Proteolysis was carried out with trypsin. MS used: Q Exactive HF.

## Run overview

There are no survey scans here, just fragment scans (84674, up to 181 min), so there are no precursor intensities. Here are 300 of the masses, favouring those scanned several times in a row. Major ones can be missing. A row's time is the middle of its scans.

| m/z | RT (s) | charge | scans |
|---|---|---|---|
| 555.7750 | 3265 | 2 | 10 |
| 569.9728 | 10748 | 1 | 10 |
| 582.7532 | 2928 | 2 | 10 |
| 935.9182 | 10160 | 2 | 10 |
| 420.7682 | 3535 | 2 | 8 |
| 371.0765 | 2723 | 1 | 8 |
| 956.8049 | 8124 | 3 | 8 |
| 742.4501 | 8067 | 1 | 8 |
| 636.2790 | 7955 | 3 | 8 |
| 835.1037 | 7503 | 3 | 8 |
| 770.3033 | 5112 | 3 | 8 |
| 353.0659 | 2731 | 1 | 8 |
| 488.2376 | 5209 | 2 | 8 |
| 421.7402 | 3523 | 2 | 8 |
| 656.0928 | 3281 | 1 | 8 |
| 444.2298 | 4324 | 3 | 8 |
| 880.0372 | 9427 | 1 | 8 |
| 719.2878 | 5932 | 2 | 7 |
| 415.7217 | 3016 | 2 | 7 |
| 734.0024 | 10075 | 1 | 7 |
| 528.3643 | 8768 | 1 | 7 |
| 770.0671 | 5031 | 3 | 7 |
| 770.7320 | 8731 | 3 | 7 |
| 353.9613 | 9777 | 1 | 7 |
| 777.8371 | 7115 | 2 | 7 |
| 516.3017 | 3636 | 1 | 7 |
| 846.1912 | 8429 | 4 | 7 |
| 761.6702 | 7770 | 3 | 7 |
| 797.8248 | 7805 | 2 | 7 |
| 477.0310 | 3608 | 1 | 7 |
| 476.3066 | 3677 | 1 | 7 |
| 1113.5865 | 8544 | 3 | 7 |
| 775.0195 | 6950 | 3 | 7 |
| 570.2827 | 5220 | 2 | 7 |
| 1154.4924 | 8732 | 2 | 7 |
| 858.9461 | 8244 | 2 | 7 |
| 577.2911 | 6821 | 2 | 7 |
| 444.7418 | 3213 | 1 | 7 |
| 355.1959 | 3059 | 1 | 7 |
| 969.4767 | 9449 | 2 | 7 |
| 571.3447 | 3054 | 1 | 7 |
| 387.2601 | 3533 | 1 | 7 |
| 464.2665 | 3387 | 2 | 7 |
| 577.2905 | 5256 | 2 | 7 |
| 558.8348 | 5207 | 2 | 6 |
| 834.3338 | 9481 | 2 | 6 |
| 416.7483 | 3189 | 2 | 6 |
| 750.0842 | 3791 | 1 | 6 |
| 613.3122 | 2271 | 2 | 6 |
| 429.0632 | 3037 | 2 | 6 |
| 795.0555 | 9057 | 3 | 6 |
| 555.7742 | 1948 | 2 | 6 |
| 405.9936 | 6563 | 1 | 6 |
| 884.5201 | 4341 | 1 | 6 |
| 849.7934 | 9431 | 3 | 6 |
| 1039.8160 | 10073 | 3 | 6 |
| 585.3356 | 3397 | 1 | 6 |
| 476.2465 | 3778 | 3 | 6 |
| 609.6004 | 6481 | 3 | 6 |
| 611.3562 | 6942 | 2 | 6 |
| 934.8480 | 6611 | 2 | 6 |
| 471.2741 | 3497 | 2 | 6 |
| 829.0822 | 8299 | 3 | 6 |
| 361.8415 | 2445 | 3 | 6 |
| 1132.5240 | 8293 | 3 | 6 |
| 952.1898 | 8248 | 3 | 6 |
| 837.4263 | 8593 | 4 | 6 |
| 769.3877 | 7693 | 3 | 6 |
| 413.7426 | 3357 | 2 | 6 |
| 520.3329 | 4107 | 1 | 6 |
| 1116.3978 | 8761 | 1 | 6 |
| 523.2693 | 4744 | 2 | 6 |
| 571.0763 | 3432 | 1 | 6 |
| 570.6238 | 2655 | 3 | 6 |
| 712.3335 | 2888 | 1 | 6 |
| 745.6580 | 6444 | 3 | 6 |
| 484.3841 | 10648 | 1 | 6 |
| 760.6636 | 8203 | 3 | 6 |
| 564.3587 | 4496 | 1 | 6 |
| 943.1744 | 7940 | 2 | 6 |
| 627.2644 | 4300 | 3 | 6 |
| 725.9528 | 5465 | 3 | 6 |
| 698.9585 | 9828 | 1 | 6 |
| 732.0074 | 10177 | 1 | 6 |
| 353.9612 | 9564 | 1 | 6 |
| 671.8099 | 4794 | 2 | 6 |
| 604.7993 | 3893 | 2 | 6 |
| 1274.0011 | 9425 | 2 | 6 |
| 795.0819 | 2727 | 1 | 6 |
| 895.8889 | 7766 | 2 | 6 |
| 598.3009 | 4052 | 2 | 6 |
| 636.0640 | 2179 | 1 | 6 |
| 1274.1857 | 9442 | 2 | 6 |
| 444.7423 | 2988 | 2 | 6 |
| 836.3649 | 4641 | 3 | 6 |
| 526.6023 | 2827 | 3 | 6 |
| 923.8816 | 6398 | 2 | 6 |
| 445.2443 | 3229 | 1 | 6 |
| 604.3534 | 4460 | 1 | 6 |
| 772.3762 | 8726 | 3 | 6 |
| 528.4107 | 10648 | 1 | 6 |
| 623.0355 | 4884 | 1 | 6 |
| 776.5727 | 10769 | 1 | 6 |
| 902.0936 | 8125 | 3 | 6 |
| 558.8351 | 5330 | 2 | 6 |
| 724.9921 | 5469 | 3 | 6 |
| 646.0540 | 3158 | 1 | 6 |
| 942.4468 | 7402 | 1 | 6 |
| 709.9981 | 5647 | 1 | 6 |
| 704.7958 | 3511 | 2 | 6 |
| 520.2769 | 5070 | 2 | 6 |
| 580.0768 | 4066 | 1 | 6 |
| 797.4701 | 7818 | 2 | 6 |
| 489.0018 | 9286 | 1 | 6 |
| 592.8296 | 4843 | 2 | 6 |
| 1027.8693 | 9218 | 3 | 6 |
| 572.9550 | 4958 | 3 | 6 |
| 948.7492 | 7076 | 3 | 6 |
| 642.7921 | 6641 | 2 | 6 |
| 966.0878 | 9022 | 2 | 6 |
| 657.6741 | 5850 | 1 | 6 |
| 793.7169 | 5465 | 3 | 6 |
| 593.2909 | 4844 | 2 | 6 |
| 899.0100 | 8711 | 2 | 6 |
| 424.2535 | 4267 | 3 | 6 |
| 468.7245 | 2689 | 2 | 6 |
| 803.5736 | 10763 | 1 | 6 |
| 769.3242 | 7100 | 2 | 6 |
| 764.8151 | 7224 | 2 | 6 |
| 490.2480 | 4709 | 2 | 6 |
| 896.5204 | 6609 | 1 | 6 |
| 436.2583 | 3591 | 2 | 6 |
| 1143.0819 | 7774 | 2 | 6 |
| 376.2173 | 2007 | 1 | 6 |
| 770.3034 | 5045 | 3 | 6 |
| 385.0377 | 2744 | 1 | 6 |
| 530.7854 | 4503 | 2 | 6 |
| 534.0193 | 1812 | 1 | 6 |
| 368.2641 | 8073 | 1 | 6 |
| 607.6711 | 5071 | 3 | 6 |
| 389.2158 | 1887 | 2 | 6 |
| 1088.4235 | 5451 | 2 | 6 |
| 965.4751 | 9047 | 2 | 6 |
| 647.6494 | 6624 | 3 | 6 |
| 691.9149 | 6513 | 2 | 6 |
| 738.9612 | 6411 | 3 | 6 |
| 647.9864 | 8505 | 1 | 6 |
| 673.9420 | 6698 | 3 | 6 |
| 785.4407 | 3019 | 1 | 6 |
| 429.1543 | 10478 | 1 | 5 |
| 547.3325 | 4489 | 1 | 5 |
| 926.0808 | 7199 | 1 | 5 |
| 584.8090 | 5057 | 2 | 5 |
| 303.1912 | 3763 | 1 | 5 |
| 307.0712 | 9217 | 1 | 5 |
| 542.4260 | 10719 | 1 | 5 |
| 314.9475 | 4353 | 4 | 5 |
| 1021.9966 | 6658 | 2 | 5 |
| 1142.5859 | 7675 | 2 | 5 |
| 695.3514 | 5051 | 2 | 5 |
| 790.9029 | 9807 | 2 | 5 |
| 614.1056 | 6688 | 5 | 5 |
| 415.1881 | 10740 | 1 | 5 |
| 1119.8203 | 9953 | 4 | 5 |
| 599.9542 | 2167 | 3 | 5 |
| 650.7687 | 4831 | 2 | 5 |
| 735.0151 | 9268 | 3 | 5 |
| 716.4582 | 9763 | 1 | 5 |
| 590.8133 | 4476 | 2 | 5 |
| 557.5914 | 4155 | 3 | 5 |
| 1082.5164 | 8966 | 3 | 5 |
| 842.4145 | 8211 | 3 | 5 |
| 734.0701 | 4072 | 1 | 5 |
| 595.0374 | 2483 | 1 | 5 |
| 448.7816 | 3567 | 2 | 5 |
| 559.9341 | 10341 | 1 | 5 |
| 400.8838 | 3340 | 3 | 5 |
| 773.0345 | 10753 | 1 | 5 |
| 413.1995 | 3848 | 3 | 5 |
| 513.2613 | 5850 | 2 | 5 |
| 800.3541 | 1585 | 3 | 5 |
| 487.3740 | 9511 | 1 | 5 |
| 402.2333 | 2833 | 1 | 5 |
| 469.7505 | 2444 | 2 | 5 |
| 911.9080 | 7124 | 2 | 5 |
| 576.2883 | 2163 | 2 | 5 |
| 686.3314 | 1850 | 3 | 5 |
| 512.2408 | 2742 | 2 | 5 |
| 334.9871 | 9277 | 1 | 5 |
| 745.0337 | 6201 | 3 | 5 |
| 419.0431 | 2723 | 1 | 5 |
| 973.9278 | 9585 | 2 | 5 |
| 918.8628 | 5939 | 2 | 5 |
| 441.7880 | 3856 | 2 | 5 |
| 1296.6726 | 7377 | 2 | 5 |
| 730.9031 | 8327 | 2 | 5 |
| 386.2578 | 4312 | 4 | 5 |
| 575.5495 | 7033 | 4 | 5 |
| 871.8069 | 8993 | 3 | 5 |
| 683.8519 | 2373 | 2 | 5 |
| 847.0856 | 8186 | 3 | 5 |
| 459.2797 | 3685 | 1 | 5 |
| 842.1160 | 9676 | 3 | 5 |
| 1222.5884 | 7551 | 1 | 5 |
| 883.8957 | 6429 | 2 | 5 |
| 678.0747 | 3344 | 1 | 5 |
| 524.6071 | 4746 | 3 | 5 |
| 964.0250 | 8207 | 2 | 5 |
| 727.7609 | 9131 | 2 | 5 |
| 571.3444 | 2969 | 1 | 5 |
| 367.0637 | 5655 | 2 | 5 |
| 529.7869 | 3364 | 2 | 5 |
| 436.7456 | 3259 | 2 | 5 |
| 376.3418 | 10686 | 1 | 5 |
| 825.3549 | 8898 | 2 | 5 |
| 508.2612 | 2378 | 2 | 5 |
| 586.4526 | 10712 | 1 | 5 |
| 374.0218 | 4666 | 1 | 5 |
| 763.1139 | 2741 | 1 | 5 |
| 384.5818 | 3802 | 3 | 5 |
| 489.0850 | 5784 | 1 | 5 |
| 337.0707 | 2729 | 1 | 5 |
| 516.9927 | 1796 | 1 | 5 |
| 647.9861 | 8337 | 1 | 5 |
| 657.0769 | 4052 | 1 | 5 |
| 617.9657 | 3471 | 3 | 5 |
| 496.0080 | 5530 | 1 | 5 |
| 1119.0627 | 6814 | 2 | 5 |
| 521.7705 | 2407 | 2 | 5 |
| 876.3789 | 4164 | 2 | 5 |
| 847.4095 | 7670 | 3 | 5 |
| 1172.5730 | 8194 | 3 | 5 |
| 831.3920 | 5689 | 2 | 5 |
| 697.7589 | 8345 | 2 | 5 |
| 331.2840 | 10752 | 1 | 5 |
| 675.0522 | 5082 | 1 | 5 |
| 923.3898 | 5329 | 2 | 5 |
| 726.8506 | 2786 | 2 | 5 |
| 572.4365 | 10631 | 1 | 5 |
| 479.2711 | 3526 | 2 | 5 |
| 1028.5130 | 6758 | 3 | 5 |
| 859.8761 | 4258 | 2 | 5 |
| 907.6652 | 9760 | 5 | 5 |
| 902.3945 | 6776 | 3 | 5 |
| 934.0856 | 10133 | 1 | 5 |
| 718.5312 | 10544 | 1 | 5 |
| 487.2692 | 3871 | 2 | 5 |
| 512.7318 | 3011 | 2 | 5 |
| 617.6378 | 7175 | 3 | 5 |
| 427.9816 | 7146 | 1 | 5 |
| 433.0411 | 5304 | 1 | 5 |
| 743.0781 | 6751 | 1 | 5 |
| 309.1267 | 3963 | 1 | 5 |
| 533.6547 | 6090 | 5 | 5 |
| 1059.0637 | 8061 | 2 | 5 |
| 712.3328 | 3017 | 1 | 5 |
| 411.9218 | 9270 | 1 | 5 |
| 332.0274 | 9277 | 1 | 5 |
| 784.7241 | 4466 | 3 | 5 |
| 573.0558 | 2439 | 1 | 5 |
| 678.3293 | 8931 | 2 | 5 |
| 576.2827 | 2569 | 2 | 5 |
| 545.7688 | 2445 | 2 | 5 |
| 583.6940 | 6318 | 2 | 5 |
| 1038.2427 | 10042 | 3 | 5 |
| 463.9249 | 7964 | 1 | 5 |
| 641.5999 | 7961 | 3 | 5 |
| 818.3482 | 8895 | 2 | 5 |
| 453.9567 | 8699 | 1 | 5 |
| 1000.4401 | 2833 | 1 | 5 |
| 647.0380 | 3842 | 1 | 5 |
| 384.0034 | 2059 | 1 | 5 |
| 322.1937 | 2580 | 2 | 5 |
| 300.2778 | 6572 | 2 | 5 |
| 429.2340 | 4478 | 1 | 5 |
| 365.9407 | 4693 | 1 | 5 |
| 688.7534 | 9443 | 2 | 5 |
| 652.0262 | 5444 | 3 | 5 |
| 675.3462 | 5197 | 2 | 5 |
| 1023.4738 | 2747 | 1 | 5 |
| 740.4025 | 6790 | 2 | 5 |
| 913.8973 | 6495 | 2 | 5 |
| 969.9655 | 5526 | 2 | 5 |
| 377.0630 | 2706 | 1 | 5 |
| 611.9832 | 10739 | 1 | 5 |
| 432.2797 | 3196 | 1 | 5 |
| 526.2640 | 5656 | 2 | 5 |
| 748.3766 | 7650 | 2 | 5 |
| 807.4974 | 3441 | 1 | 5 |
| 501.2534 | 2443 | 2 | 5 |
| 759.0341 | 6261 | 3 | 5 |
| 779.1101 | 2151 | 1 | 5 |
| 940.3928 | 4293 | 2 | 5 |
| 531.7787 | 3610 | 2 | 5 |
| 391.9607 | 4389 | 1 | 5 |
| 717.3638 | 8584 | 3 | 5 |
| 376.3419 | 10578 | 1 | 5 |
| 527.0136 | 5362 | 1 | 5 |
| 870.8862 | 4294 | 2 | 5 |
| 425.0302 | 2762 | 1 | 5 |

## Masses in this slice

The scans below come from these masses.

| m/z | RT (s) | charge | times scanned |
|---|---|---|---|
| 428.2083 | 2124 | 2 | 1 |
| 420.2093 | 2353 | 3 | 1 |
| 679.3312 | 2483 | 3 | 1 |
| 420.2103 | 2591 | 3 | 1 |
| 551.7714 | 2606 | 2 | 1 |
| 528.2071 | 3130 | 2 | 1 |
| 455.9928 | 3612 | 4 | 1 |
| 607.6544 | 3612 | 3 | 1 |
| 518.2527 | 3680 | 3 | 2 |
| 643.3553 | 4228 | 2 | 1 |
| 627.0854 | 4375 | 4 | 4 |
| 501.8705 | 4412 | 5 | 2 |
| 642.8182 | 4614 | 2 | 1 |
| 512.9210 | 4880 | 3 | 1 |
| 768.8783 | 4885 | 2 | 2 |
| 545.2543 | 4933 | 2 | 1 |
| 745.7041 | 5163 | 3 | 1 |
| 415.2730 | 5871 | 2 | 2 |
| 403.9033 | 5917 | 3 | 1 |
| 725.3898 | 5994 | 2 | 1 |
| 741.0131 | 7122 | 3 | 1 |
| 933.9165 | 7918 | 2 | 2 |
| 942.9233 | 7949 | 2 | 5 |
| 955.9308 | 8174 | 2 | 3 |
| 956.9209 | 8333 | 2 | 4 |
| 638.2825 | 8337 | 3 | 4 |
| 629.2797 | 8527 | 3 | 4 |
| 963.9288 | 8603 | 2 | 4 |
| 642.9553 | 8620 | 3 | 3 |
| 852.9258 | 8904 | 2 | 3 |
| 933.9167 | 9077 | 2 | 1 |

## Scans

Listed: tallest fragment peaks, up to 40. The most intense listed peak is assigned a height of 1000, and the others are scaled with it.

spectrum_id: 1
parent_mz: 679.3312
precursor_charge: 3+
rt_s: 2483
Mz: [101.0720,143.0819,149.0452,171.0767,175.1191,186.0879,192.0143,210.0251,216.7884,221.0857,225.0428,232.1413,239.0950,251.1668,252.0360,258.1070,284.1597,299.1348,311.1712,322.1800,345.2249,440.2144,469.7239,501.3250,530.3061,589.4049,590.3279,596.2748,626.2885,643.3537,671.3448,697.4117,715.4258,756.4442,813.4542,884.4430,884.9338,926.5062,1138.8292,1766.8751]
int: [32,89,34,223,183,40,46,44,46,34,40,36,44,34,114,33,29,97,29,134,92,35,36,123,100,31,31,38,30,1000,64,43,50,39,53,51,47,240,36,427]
Peak identities: {"101.07": "Q immonium", "143.08": "internal P[+15.9949]G-CO", "171.08": "internal P[+15.9949]G", "175.12": "y1", "186.09": "internal GQ", "232.14": "y2", "258.11": "internal P[+15.9949]GS", "284.16": "internal P[+15.9949]GL", "299.13": "internal P[+15.9949]GQ", "322.18": "y6++", "345.22": "y3", "530.31": "y5", "596.27": "b6", "643.35": "y6", "756.44": "y7", "813.45": "y8", "926.51": "y9", "1766.88": "y18"}
Best hit: DGPP[+15.9949]GRP[+15.9949]GSP[+15.9949]GSP[+15.9949]GLP[+15.9949]GQIGR - 65%; or anything else - 35%

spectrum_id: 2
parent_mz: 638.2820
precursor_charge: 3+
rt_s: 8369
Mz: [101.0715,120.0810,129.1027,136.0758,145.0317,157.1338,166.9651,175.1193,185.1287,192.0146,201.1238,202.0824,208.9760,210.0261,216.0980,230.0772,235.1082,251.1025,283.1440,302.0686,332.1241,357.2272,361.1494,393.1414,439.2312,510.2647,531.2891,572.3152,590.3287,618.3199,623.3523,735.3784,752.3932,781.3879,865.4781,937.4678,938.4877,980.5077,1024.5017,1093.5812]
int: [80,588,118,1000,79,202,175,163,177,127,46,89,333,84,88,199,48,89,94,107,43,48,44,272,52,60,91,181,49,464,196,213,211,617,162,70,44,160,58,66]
Peak identities: {"101.07": "Q immonium", "120.08": "F immonium", "136.08": "Y immonium", "175.12": "y1", "202.08": "a2", "216.10": "internal SQ", "230.08": "b2", "235.11": "internal FS", "251.10": "internal YS", "393.14": "b3", "531.29": "y4", "618.32": "y5", "781.39": "y6", "937.47": "y8", "1024.50": "y9"}
Best hit: NDYFSDFSGVYSQIS[+27.9949]R - 80%; or anything else - 20%

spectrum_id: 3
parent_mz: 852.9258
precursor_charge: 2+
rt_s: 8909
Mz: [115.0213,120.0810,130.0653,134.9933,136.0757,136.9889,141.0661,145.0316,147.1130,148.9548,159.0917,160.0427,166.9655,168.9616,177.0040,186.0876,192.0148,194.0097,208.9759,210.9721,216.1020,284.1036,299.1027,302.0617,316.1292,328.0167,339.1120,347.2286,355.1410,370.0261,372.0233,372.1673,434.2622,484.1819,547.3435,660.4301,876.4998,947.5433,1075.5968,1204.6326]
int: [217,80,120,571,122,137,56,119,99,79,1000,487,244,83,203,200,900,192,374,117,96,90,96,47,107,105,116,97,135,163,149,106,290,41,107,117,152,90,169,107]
Peak identities: {"147.11": "y1", "159.09": "W immonium", "186.09": "b2", "347.23": "y3", "355.14": "b3-NH3", "372.17": "b3", "434.26": "y4", "484.18": "b4-NH3", "547.34": "y5", "660.43": "y6", "876.50": "y8", "947.54": "y9", "1075.60": "y11", "1204.63": "y12"}
Best hit: ANWEEGAASELLSSLK - 99%

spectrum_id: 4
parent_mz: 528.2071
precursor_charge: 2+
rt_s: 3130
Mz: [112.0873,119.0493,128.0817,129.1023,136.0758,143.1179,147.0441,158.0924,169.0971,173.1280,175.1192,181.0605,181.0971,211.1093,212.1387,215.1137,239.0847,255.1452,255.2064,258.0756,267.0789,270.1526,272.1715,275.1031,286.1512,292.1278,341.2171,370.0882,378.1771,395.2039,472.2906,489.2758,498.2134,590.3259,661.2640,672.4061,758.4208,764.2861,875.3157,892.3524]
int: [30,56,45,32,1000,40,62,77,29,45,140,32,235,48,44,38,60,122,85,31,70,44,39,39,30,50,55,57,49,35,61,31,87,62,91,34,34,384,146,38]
Peak identities: {"112.09": "R-NH3 immonium", "136.08": "Y immonium", "158.09": "y1-NH3", "175.12": "y1", "215.11": "y2-NH3", "239.08": "internal CY-CO", "267.08": "internal CY", "275.10": "b2-NH3", "292.13": "b2", "370.09": "internal CYC", "378.18": "y3-NH3", "395.20": "y3", "498.21": "y4", "764.29": "y6", "875.32": "y7-NH3", "892.35": "y7"}
Best hit: YQCYCYGR - 90%

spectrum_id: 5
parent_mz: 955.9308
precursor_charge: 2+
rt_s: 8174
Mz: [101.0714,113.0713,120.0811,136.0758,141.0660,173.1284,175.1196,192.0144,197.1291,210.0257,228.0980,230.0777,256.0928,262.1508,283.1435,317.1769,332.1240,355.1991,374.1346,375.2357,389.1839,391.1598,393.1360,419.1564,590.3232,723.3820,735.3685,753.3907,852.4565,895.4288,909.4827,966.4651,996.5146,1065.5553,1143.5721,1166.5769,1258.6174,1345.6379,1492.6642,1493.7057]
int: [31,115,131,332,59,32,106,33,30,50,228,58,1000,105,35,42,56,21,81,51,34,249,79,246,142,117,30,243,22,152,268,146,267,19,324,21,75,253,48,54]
Peak identities: {"101.07": "Q immonium", "113.07": "a1", "120.08": "F immonium", "136.08": "Y immonium", "141.07": "b1", "175.12": "y1", "228.10": "a2", "256.09": "b2", "262.15": "y2", "375.24": "y3", "391.16": "a3", "419.16": "b3", "590.32": "y5", "753.39": "y6", "852.46": "y7", "909.48": "y8", "996.51": "y9", "1143.57": "y10", "1258.62": "y11", "1345.64": "y12"}
Best hit: [+26.0157]-NDYFSDFSGVYSQISR - 85%; or anything else - 15%

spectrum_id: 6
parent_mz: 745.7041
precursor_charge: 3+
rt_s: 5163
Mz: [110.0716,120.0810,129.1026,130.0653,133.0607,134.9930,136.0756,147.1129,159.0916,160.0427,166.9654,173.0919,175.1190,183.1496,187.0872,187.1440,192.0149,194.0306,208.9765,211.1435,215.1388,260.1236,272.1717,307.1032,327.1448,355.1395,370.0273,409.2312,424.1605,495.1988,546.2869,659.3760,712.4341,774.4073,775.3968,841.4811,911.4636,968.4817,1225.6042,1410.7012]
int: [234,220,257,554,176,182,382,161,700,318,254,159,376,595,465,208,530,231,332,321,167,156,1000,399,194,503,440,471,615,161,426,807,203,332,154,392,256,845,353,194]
Peak identities: no assignments
Best hit: no confident match

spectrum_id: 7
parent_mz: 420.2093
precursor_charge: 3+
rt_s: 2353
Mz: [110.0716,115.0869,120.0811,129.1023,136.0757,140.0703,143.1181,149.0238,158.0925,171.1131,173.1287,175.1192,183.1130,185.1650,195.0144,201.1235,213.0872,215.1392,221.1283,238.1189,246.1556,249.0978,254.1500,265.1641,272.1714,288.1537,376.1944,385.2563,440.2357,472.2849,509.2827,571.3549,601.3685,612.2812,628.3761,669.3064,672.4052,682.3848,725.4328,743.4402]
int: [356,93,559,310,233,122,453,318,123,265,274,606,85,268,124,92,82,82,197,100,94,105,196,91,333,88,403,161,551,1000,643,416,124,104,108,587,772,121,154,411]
Peak identities: {"110.07": "H immonium", "120.08": "F immonium", "158.09": "y1-NH3", "175.12": "y1", "185.17": "a2", "246.16": "y2", "440.24": "y4", "612.28": "y6", "669.31": "y7"}
Best hit: VLETFGGDGHAR - 75%; or anything else - 25%

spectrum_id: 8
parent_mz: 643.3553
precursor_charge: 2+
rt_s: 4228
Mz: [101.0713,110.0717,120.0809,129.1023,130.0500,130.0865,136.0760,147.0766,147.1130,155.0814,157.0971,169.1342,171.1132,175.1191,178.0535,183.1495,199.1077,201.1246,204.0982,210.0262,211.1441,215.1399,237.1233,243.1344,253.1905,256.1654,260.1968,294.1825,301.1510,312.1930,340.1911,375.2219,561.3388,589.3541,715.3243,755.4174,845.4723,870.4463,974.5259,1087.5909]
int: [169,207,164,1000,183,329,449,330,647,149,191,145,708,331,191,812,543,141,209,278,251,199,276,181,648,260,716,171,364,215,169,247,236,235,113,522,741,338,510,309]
Peak identities: {"101.07": "Q immonium", "129.10": "y1-H2O", "130.09": "y1-NH3", "147.11": "y1", "171.11": "a2", "199.11": "b2", "260.20": "y2", "294.18": "b3-H2O", "301.15": "internal AQT", "312.19": "b3", "375.22": "y3", "589.35": "y5", "845.47": "y8", "974.53": "y9", "1087.59": "y10"}
Best hit: TPIEGAQTIDIK - 99%

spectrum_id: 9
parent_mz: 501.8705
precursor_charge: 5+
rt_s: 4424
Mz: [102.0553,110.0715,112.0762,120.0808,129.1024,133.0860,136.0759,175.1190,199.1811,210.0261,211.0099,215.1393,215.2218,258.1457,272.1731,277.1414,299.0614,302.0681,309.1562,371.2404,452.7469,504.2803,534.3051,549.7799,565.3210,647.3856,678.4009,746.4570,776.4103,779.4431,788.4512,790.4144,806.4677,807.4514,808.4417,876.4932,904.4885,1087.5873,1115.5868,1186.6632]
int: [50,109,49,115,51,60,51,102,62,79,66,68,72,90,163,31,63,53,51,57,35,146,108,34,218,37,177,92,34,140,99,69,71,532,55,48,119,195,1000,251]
Peak identities: {"102.06": "E immonium", "110.07": "H immonium", "136.08": "Y immonium", "175.12": "y1", "272.17": "y2", "277.14": "b2-NH3", "309.16": "internal PPN", "371.24": "y3", "452.75": "b7++", "549.78": "b9-NH3++", "565.32": "y5", "678.40": "y6", "779.44": "a6", "790.41": "b6-NH3", "806.47": "y7", "807.45": "b6", "876.49": "a7", "904.49": "b7", "1087.59": "a9", "1115.59": "b9"}
Best hit: HRPRPYPPNVNEEIQIGHVPR - 90%

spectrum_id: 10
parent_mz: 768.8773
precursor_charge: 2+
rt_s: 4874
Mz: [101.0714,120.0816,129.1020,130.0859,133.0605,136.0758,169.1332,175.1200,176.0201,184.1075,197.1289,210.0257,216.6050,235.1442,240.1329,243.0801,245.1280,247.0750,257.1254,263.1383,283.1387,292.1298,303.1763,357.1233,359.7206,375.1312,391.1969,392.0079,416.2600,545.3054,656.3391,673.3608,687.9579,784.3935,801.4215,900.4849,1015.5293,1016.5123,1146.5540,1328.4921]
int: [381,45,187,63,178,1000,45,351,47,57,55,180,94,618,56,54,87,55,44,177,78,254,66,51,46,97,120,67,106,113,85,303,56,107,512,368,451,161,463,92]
Peak identities: {"101.07": "Q immonium", "136.08": "Y immonium", "175.12": "y1", "235.14": "a2", "245.13": "b2-H2O", "247.08": "internal MD", "257.13": "internal QQ", "263.14": "b2", "292.13": "internal YQ", "303.18": "y2", "375.13": "internal QMD", "391.20": "b3", "416.26": "y3", "545.31": "y4", "656.34": "y5-NH3", "673.36": "y5", "784.39": "y6-NH3", "801.42": "y6", "900.48": "y7", "1146.55": "y9"}
Best hit: VYQMDVQQELQR - 99%

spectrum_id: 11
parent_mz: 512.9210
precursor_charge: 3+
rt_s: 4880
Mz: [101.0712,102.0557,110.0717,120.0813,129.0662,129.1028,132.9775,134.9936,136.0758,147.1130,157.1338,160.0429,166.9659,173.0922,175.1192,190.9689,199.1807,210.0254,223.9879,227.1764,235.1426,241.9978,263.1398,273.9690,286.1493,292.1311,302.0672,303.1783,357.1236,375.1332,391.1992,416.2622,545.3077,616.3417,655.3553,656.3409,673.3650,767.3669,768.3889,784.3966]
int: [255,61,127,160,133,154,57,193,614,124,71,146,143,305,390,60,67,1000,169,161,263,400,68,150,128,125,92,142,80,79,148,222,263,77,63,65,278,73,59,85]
Same neutral mass as scan 10, at another charge and at about the same time. The peaks in common include scan 10's b2, b3, y1, y2, y3, y4 and y5.
Peak identities: {"101.07": "Q immonium", "102.06": "E immonium", "136.08": "Y immonium", "175.12": "y1", "235.14": "a2", "263.14": "b2", "286.15": "y2-NH3", "303.18": "y2", "375.13": "internal QMD", "391.20": "b3", "416.26": "y3", "545.31": "y4", "655.36": "y5-H2O", "656.34": "y5-NH3", "673.37": "y5", "784.40": "y6-NH3"}
Best hit: VYQMDVQQELQR - 99%

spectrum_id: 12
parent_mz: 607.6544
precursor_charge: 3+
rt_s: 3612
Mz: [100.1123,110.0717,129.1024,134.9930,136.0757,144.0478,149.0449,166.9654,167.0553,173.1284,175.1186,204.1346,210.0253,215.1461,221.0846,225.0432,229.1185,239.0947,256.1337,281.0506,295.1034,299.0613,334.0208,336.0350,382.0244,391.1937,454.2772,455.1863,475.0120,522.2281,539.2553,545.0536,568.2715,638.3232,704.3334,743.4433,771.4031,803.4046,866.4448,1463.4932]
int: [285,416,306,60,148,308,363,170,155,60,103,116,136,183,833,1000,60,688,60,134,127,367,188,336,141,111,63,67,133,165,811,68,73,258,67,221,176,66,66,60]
Peak identities: {"110.07": "H immonium", "129.10": "y1-H2O", "204.13": "y2", "454.28": "y4", "455.19": "internal DTTH", "522.23": "b5-NH3", "539.26": "b5", "638.32": "b6", "771.40": "y7", "866.44": "b8"}
Best hit: KDGTHVVEALDTTHIGK - 90%

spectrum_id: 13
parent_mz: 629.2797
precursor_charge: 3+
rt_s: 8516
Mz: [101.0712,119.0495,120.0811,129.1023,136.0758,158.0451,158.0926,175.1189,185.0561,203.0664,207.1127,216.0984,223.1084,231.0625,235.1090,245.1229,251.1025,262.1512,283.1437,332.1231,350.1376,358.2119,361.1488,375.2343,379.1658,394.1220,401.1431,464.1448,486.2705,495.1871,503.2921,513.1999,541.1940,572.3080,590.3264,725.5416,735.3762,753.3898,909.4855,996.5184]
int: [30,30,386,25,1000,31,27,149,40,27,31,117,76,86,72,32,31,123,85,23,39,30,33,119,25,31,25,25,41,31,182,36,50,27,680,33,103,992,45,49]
Against scan 5, this peptide measures about 25.03 Da lighter. Shared peaks include scan 5's y1, y2, y3, y5, y6, y8 and y9. Shifted by that mass: scan 5's b2 to 231.06, b3 to 394.12.
Peak identities: {"101.07": "Q immonium", "120.08": "F immonium", "136.08": "Y immonium", "158.09": "y1-NH3", "175.12": "y1", "203.07": "a2", "207.11": "internal FS-CO", "216.10": "internal SQ", "223.11": "internal YS-CO", "231.06": "b2", "235.11": "internal FS", "245.12": "y2-NH3", "251.10": "internal YS", "262.15": "y2", "332.12": "internal FSD-H2O", "350.14": "internal FSD", "358.21": "y3-NH3", "375.23": "y3", "394.12": "b3", "486.27": "y4-NH3", "503.29": "y4", "513.20": "a4", "541.19": "b4", "572.31": "y5-H2O", "590.33": "y5", "735.38": "y6-H2O", "753.39": "y6", "909.49": "y8", "996.52": "y9"}
Best hit: N[+0.9840]DYFSDFSGVYSQISR - 98%

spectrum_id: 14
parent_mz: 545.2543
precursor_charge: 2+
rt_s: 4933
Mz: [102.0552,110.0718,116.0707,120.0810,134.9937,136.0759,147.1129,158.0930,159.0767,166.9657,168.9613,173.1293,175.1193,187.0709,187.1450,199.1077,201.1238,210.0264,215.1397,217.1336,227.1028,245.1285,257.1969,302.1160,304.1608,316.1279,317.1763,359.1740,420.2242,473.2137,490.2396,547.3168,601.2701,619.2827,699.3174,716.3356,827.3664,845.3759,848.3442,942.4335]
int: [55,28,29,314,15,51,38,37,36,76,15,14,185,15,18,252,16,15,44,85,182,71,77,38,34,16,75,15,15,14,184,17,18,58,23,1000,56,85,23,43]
Peak identities: no assignments
Best hit: no reliable match

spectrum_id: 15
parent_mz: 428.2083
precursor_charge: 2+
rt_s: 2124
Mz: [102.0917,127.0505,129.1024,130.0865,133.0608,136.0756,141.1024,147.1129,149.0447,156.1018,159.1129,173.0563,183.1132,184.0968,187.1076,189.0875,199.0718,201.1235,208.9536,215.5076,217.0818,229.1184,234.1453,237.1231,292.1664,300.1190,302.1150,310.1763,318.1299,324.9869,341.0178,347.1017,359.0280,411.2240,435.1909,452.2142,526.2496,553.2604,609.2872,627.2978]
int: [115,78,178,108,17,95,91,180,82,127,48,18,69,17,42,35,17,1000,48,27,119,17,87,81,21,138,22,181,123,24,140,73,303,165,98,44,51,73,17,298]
Peak identities: {"129.10": "y1-H2O", "130.09": "y1-NH3", "136.08": "Y immonium", "147.11": "y1", "189.09": "internal TD-CO", "199.07": "internal TD-H2O", "201.12": "a2", "217.08": "internal TD", "229.12": "b2", "292.17": "y2-H2O", "300.12": "internal TDT-H2O", "310.18": "y2", "318.13": "internal TDT", "411.22": "y3", "526.25": "y4", "609.29": "y5-H2O", "627.30": "y5"}
Best hit: DITDTYK - 98%

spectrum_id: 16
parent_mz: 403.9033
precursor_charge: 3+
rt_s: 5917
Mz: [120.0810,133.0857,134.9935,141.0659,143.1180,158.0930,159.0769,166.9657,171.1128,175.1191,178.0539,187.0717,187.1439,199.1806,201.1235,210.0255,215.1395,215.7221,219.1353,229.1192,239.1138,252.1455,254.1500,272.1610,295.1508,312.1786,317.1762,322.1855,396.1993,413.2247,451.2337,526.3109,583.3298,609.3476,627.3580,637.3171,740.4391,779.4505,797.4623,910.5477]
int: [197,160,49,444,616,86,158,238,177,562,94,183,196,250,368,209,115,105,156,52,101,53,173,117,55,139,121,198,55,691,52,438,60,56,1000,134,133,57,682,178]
Peak identities: {"143.12": "internal LG-CO", "158.09": "y1-NH3", "159.08": "a2", "171.11": "internal LG", "175.12": "y1", "187.07": "b2", "187.14": "internal LT-CO", "201.12": "internal DI-CO", "215.14": "internal LT", "229.12": "internal DI", "239.11": "internal TH", "272.16": "a3", "295.15": "y2-NH3", "312.18": "y2", "396.20": "y3-NH3", "413.22": "y3", "526.31": "y4", "609.35": "y5-H2O", "627.36": "y5", "740.44": "y6", "779.45": "y7-H2O", "910.55": "y8"}
Best hit: ADILGLTLTHR - 99%

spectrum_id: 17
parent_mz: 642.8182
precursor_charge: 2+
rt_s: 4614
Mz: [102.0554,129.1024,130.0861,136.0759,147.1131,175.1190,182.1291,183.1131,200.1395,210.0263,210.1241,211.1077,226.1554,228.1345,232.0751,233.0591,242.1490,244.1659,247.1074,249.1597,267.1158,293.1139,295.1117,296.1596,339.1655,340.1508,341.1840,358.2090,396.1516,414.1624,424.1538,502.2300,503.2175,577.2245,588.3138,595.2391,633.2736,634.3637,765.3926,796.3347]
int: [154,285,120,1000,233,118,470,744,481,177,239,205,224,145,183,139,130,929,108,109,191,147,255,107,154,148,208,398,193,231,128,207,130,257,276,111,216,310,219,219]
Peak identities: {"102.06": "E immonium", "129.10": "y1-H2O", "130.09": "y1-NH3", "136.08": "Y immonium", "147.11": "y1", "200.14": "a2", "210.12": "b2-H2O", "211.11": "b2-NH3", "226.16": "y2-H2O", "228.13": "b2", "244.17": "y2", "267.12": "internal YM-CO", "293.11": "internal EY", "295.11": "internal YM", "339.17": "b3-H2O", "340.15": "b3-NH3", "341.18": "y3-NH3", "358.21": "y3", "424.15": "internal EYM", "502.23": "b4-H2O", "503.22": "b4-NH3", "633.27": "b5-H2O", "765.39": "y6", "796.33": "b6-H2O"}
Best hit: QVEYMYINPK - 99%

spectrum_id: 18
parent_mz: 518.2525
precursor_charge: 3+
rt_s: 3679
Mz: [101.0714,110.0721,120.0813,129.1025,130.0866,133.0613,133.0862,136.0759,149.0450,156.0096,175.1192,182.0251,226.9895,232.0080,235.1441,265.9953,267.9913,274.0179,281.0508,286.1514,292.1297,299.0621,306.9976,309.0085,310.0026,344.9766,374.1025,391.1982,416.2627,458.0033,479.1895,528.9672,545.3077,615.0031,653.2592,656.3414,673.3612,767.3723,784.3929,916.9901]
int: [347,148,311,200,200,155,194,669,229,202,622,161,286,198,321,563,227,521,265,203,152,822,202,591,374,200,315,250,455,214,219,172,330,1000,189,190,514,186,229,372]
Against scan 11, this peptide measures about 15.99 Da heavier. Recurring here: scan 11's b3, y1, y3, y4 and y5.
Peak identities: {"101.07": "Q immonium", "136.08": "Y immonium", "175.12": "y1", "235.14": "a2", "286.15": "y2-NH3", "391.20": "b3", "416.26": "y3", "545.31": "y4", "653.26": "b5", "656.34": "y5-NH3", "673.36": "y5", "784.39": "y6-NH3"}
Best hit: VYQM[+15.9949]DVQQELQR - 99%

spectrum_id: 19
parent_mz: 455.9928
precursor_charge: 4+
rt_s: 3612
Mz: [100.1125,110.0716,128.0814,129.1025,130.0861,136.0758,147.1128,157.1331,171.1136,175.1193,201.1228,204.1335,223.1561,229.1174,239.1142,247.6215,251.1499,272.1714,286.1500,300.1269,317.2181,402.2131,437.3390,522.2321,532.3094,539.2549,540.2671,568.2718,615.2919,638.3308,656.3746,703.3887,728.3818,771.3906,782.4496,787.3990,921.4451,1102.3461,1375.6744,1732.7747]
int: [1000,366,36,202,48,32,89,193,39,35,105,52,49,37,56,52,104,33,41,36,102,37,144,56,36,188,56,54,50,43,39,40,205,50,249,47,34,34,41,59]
The same neutral mass as scan 12, at another charge and at about the same time. Shared peaks include that scan's b5, b6, y2 and y7.
Peak identities: {"110.07": "H immonium", "129.10": "y1-H2O", "130.09": "y1-NH3", "147.11": "y1", "204.13": "y2", "317.22": "y3", "522.23": "b5-NH3", "539.25": "b5", "638.33": "b6", "656.37": "y6", "771.39": "y7"}
Best hit: KDGTHVVEALDTTHIGK - 90%

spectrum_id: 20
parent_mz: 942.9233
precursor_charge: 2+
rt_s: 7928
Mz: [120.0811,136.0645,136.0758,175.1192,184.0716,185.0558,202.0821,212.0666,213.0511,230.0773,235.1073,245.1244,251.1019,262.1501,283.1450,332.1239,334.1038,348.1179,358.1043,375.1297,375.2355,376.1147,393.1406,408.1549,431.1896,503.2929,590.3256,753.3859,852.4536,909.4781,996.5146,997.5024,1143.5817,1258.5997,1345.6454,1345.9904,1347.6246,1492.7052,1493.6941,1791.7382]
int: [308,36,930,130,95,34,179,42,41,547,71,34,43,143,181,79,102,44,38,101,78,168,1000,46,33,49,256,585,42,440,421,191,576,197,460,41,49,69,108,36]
Relative to scan 13, the neutral mass is about 0.99 Da lighter. The peaks in common include that scan's y1, y2, y3, y4, y5, y6, y8 and y9. Shifted by that mass: that scan's b2 to 230.08, b3 to 393.14.
Peak identities: {"120.08": "F immonium", "136.08": "Y immonium", "175.12": "y1", "202.08": "a2", "212.07": "b2-H2O", "213.05": "b2-NH3", "230.08": "b2", "235.11": "internal FS", "245.12": "y2-NH3", "251.10": "internal YS", "262.15": "y2", "375.13": "b3-H2O", "375.24": "y3", "376.11": "b3-NH3", "393.14": "b3", "503.29": "y4", "590.33": "y5", "753.39": "y6", "852.45": "y7", "909.48": "y8", "996.51": "y9", "1143.58": "y10", "1258.60": "y11", "1345.65": "y12", "1492.71": "y13"}
Best hit: NDYFSDFSGVYSQISR - 99%

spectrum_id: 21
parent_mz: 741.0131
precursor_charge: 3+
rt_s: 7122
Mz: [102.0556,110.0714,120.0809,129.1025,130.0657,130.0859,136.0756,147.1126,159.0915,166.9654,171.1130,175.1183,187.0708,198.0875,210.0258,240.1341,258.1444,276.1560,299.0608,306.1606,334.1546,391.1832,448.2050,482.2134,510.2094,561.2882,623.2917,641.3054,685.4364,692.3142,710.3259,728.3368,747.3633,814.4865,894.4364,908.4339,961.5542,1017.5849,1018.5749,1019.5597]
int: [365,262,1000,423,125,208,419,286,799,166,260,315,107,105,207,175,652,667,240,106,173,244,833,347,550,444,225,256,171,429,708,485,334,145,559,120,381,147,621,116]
Peak identities: {"102.06": "a1", "110.07": "H immonium", "120.08": "F immonium", "129.10": "y1-H2O", "130.07": "y2-NH3++", "130.09": "y1-NH3", "147.11": "y1", "159.09": "W immonium", "171.11": "internal LG", "187.07": "b2", "258.14": "y2-H2O", "276.16": "y2", "306.16": "internal FW-CO", "334.15": "internal FW", "391.18": "y3", "448.21": "y4", "510.21": "b5-H2O", "561.29": "y5", "623.29": "b6-H2O", "641.31": "b6", "710.33": "b7-H2O", "728.34": "b7", "747.36": "y6", "894.44": "y7", "908.43": "b9-H2O"}
Best hit: EGFGHLSPTGNTEFWLGN[+0.9840]EK - 99%

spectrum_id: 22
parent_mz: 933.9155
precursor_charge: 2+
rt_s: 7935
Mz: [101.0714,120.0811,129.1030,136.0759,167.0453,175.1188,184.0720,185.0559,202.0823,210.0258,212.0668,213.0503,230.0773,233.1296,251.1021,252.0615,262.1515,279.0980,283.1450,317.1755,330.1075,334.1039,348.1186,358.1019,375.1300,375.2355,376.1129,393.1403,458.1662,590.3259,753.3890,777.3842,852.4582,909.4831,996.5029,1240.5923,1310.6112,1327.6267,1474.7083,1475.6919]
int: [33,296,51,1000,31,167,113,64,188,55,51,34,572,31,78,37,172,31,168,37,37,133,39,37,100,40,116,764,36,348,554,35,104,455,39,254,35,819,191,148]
Against scan 20, the neutral mass is about 18.02 Da lighter. The peaks in common include scan 20's y1, y2, y3, y5, y6, y7, y8 and y9. Moved by the same mass: scan 20's y11 to 1240.59, y12 to 1327.63, y13 to 1474.71.
Peak identities: {"101.07": "Q immonium", "120.08": "F immonium", "136.08": "Y immonium", "167.05": "internal SD[-18.0106]-H2O", "175.12": "y1", "185.06": "internal SD[-18.0106]", "202.08": "a2", "212.07": "b2-H2O", "213.05": "b2-NH3", "230.08": "b2", "251.10": "internal YS", "262.15": "y2", "279.10": "internal DY", "375.13": "b3-H2O", "375.24": "y3", "376.11": "b3-NH3", "393.14": "b3", "590.33": "y5", "753.39": "y6", "852.46": "y7", "909.48": "y8", "996.50": "y9", "1240.59": "y11", "1310.61": "y12-NH3", "1327.63": "y12", "1474.71": "y13"}
Best hit: NDYFSD[-18.0106]FSGVYSQISR - 85%; or anything else - 15%

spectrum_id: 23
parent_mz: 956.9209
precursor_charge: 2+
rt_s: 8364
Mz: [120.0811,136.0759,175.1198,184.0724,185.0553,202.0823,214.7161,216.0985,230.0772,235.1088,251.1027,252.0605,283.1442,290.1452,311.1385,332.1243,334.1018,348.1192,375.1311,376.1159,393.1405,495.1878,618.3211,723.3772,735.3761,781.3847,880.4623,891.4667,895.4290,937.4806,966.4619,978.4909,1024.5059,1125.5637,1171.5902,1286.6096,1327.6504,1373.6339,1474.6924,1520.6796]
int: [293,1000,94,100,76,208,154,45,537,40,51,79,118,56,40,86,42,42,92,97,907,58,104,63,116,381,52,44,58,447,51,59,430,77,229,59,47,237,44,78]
Against scan 20, this peptide measures about 28.00 Da heavier. The peaks in common include scan 20's b2, b3 and y1. Moved by the same mass: that scan's y2 to 290.15, y5 to 618.32, y6 to 781.38, y7 to 880.46, y8 to 937.48.
Peak identities: {"120.08": "F immonium", "136.08": "Y immonium", "175.12": "y1", "202.08": "a2", "216.10": "internal SQ", "230.08": "b2", "235.11": "internal FS", "251.10": "internal YS", "283.14": "internal YF-CO", "290.15": "y2", "311.14": "internal YF", "375.13": "b3-H2O", "376.12": "b3-NH3", "393.14": "b3", "618.32": "y5", "781.38": "y6", "880.46": "y7", "937.48": "y8", "1024.51": "y9", "1171.59": "y10", "1286.61": "y11", "1373.63": "y12", "1520.68": "y13"}
Best hit: NDYFSDFSGVYSQIS[+27.9949]R - 85%; or NDYFSDFSGVYS[+27.9949]QISR - 5%
The fragments leave the site open.

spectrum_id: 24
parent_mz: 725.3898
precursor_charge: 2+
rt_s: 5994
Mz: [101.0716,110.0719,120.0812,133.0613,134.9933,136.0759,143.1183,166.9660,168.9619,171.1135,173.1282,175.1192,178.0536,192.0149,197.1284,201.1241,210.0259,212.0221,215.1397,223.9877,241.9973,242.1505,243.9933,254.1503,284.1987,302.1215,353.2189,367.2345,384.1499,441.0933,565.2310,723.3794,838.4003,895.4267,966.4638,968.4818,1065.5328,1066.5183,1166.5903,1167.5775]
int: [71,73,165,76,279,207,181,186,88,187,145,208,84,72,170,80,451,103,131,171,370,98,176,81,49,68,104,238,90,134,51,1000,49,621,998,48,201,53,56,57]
Peak identities: {"101.07": "Q immonium", "136.08": "Y immonium", "143.12": "a2", "171.11": "b2", "173.13": "internal TV-CO", "175.12": "y1", "197.13": "internal LT-H2O", "201.12": "internal TV", "215.14": "internal LT", "242.15": "internal QL", "284.20": "b3", "367.23": "b4-H2O", "723.38": "y6", "838.40": "y7", "895.43": "y8", "966.46": "y9", "1065.53": "y10", "1166.59": "y11"}
Best hit: GLLTVAGDGSYQLR - 99%

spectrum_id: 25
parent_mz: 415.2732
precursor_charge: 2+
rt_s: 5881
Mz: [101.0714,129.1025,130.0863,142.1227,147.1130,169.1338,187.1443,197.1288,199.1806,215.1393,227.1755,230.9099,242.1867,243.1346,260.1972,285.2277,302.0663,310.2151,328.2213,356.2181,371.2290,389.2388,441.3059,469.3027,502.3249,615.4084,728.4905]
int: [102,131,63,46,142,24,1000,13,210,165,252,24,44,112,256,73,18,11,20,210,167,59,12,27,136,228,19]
Peak identities: {"129.10": "y1-H2O", "130.09": "y1-NH3", "147.11": "y1", "187.14": "a2", "197.13": "b2-H2O", "199.18": "internal LL-CO", "215.14": "b2", "227.18": "internal LL", "242.19": "y2-H2O", "243.13": "internal LE", "260.20": "y2", "310.22": "b3-H2O", "328.22": "b3", "356.22": "internal LLE", "371.23": "y3-H2O", "389.24": "y3", "441.31": "b4", "469.30": "internal LLLE", "502.32": "y4", "615.41": "y5", "728.49": "y6"}
Best hit: TLLLELK - 99%

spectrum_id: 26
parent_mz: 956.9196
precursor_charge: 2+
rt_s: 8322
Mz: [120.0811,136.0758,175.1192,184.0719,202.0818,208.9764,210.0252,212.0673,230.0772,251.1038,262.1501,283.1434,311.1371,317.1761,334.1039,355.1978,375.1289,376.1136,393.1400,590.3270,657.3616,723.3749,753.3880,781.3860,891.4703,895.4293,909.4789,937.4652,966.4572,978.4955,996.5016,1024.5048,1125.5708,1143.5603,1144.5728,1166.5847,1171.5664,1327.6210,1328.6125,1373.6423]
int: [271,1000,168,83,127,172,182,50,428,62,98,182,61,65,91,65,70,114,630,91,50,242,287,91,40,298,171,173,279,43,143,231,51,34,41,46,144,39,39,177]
The same precursor as scan 23. A modification may sit on another residue here, which would move the fragments between the two sites. The peaks in common include that scan's b2, b3, y1, y9, y10 and y12.
Peak identities: {"120.08": "F immonium", "136.08": "Y immonium", "175.12": "y1", "202.08": "a2", "212.07": "b2-H2O", "230.08": "b2", "251.10": "internal YS", "262.15": "y2", "283.14": "internal YF-CO", "311.14": "internal YF", "375.13": "b3-H2O", "376.11": "b3-NH3", "393.14": "b3", "590.33": "y5", "753.39": "y6", "891.47": "y8-H2O", "909.48": "y8", "1024.50": "y9", "1171.57": "y10", "1373.64": "y12"}
Best hit: NDYFSDFS[+27.9949]GVYSQISR - 80%; or NDYFS[+27.9949]DFSGVYSQISR - 5%; or anything else - 15%
The fragments leave the site open.

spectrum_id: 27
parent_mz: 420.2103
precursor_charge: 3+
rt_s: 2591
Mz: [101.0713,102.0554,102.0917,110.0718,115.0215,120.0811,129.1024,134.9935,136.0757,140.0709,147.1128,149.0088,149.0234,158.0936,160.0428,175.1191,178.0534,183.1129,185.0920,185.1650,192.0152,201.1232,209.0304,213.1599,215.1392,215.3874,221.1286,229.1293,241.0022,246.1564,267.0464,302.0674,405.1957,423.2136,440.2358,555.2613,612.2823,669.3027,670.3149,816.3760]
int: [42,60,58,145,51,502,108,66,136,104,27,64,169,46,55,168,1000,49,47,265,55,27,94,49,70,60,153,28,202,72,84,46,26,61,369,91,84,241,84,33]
Peak identities: {"102.06": "E immonium", "110.07": "H immonium", "120.08": "F immonium", "158.09": "y1-NH3", "175.12": "y1", "185.17": "a2", "213.16": "b2", "229.13": "y2-NH3", "246.16": "y2", "423.21": "y4-NH3", "440.24": "y4", "555.26": "y5", "612.28": "y6", "669.30": "y7", "816.38": "y8"}
Best hit: VLETFGGDGHAR - 99%

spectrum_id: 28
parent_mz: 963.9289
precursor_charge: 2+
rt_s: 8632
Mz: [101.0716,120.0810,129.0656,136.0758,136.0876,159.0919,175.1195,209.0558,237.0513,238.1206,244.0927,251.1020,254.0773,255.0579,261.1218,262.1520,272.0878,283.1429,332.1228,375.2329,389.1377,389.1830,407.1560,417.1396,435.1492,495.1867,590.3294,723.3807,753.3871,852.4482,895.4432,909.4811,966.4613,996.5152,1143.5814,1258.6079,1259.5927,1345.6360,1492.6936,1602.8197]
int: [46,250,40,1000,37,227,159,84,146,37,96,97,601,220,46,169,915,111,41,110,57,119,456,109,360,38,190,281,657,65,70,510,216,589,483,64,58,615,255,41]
Relative to scan 20, this peptide measures about 42.01 Da heavier. Shared peaks include that scan's y6, y7, y8, y9, y10, y11, y12 and y13. Shifted by that mass: scan 20's b2 to 272.09, b3 to 435.15.
Peak identities: {"101.07": "Q immonium", "120.08": "F immonium", "129.07": "a1", "136.08": "Y immonium", "175.12": "y1", "244.09": "a2", "251.10": "internal YS", "254.08": "b2-H2O", "255.06": "b2-NH3", "262.15": "y2", "272.09": "b2", "375.23": "y3", "407.16": "a3", "417.14": "b3-H2O", "435.15": "b3", "590.33": "y5", "753.39": "y6", "852.45": "y7", "909.48": "y8", "996.52": "y9", "1143.58": "y10", "1258.61": "y11", "1345.64": "y12", "1492.69": "y13"}
Best hit: [+42.0106]-NDYFSDFSGVYSQISR - 80%; or anything else - 20%

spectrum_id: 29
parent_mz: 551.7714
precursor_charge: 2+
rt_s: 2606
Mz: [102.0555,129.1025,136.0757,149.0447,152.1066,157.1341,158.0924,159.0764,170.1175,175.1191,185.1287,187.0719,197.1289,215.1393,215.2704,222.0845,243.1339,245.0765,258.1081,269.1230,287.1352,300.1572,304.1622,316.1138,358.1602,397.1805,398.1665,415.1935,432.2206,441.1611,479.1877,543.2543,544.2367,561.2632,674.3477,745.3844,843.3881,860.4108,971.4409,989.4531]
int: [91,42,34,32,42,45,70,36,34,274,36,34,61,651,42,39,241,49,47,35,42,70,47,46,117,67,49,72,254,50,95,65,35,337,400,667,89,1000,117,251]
Peak identities: {"102.06": "E immonium", "157.13": "internal AL-CO", "158.09": "y1-NH3", "159.08": "internal DA-CO", "175.12": "y1", "185.13": "internal AL", "187.07": "internal DA", "215.14": "a2", "243.13": "b2", "245.08": "internal ED", "258.11": "internal EQ", "287.14": "y2-NH3", "300.16": "internal DAL", "304.16": "y2", "316.11": "internal EDA", "358.16": "b3", "415.19": "y3-NH3", "432.22": "y3", "543.25": "parent-NH3++", "544.24": "y4-NH3", "561.26": "y4", "674.35": "y5", "745.38": "y6", "843.39": "y7-NH3", "860.41": "y7", "971.44": "y8-H2O", "989.45": "y8"}
Best hit: LEDALEQER - 99%

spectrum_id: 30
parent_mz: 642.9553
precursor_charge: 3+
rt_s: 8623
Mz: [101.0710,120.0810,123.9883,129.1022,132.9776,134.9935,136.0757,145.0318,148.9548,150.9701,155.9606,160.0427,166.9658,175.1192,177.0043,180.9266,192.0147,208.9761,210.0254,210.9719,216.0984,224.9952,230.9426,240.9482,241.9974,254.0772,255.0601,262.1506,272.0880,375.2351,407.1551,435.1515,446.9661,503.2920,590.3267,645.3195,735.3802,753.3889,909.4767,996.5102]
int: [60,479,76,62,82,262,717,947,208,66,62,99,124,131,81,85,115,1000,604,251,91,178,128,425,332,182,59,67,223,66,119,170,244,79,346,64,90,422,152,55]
Against scan 20, the neutral mass is about 42.01 Da heavier. Recurring here: scan 20's y1, y2, y3, y4, y5, y6, y8 and y9. Shifted by that mass: that scan's b2 to 272.09, b3 to 435.15.
Peak identities: {"101.07": "Q immonium", "120.08": "F immonium", "136.08": "Y immonium", "175.12": "y1", "254.08": "b2-H2O", "255.06": "b2-NH3", "262.15": "y2", "272.09": "b2", "375.24": "y3", "407.16": "a3", "435.15": "b3", "503.29": "y4", "590.33": "y5", "735.38": "y6-H2O", "753.39": "y6", "909.48": "y8", "996.51": "y9"}
Best hit: [+42.0106]-NDYFSDFSGVYSQISR - 85%; or anything else - 15%

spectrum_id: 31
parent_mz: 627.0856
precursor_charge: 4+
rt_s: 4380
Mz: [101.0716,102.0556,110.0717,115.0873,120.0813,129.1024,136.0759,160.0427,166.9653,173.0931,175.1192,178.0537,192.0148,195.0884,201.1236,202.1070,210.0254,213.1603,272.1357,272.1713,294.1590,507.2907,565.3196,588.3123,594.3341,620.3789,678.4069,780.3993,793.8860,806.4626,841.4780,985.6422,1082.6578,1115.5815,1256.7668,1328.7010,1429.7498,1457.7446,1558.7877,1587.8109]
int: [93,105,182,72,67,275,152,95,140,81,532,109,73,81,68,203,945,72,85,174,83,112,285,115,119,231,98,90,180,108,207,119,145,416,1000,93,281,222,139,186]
The same neutral mass as scan 9, at another charge. Shared peaks include that scan's b9, y1, y2, y5, y6 and y7.
Peak identities: {"101.07": "Q immonium", "102.06": "E immonium", "110.07": "H immonium", "136.08": "Y immonium", "175.12": "y1", "272.17": "y2", "565.32": "y5", "678.41": "y6", "793.89": "b13++", "806.46": "y7", "1115.58": "b9", "1328.70": "b11", "1429.75": "a12", "1457.74": "b12"}
Best hit: HRPRPYPPNVNEEIQIGHVPR - 90%

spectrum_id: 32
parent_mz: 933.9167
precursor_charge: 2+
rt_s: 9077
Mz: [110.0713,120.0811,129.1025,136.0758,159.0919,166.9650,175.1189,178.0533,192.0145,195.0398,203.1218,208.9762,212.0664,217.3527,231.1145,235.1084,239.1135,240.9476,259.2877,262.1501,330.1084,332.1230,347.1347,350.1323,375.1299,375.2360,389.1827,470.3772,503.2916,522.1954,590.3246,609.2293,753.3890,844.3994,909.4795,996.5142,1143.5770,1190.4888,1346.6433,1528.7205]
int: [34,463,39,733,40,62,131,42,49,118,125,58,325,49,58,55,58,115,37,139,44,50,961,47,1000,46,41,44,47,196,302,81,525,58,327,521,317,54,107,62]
Same precursor as scan 22, but 19 min later. A modification may sit on another residue here, which would move the fragments between the two sites. Shared peaks include scan 22's y1, y2, y3, y5, y6, y8 and y9.
Peak identities: {"120.08": "F immonium", "136.08": "Y immonium", "175.12": "y1", "195.04": "b2-NH3", "212.07": "b2", "235.11": "internal FS", "262.15": "y2", "332.12": "internal FSD-H2O", "347.13": "a3", "350.13": "internal FSD", "375.13": "b3", "375.24": "y3", "503.29": "y4", "522.20": "b4", "590.32": "y5", "609.23": "b5", "753.39": "y6", "909.48": "y8", "996.51": "y9", "1143.58": "y10"}
Best hit: ND[-18.0106]YFSDFSGVYSQISR - 90%

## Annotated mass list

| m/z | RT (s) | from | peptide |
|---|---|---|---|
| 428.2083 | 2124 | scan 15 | DITDTYK |
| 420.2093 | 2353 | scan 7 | VLETFGGDGHAR (uncertain) |
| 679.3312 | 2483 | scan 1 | DGPP[+15.9949]GRP[+15.9949]GSP[+15.9949]GSP[+15.9949]GLP[+15.9949]GQIGR (uncertain) |
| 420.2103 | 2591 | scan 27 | VLETFGGDGHAR |
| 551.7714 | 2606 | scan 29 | LEDALEQER |
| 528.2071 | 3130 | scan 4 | YQCYCYGR |
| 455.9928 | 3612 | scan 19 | KDGTHVVEALDTTHIGK |
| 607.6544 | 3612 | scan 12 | KDGTHVVEALDTTHIGK |
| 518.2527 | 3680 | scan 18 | VYQM[+15.9949]DVQQELQR |
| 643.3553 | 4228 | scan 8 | TPIEGAQTIDIK |
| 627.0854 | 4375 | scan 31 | HRPRPYPPNVNEEIQIGHVPR |
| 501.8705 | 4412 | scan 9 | HRPRPYPPNVNEEIQIGHVPR |
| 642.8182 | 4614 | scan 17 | QVEYMYINPK |
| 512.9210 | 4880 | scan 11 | VYQMDVQQELQR |
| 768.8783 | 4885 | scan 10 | VYQMDVQQELQR |
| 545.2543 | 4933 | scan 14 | not assigned |
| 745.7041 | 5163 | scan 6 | not assigned |
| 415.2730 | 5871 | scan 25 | TLLLELK |
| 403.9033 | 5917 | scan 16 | ADILGLTLTHR |
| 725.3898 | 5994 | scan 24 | GLLTVAGDGSYQLR |
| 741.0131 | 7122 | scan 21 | EGFGHLSPTGNTEFWLGN[+0.9840]EK |
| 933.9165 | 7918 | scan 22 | NDYFSD[-18.0106]FSGVYSQISR |
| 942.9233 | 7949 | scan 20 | NDYFSDFSGVYSQISR |
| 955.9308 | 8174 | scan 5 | [+26.0157]-NDYFSDFSGVYSQISR |
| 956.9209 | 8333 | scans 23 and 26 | NDYFSDFSGVYSQIS[+27.9949]R (site uncertain) |
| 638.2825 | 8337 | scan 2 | NDYFSDFSGVYSQIS[+27.9949]R (uncertain) |
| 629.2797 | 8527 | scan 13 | N[+0.9840]DYFSDFSGVYSQISR |
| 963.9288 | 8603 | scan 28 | [+42.0106]-NDYFSDFSGVYSQISR (uncertain) |
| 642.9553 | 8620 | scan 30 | [+42.0106]-NDYFSDFSGVYSQISR |
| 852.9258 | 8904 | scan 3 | ANWEEGAASELLSSLK |
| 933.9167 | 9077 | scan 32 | ND[-18.0106]YFSDFSGVYSQISR |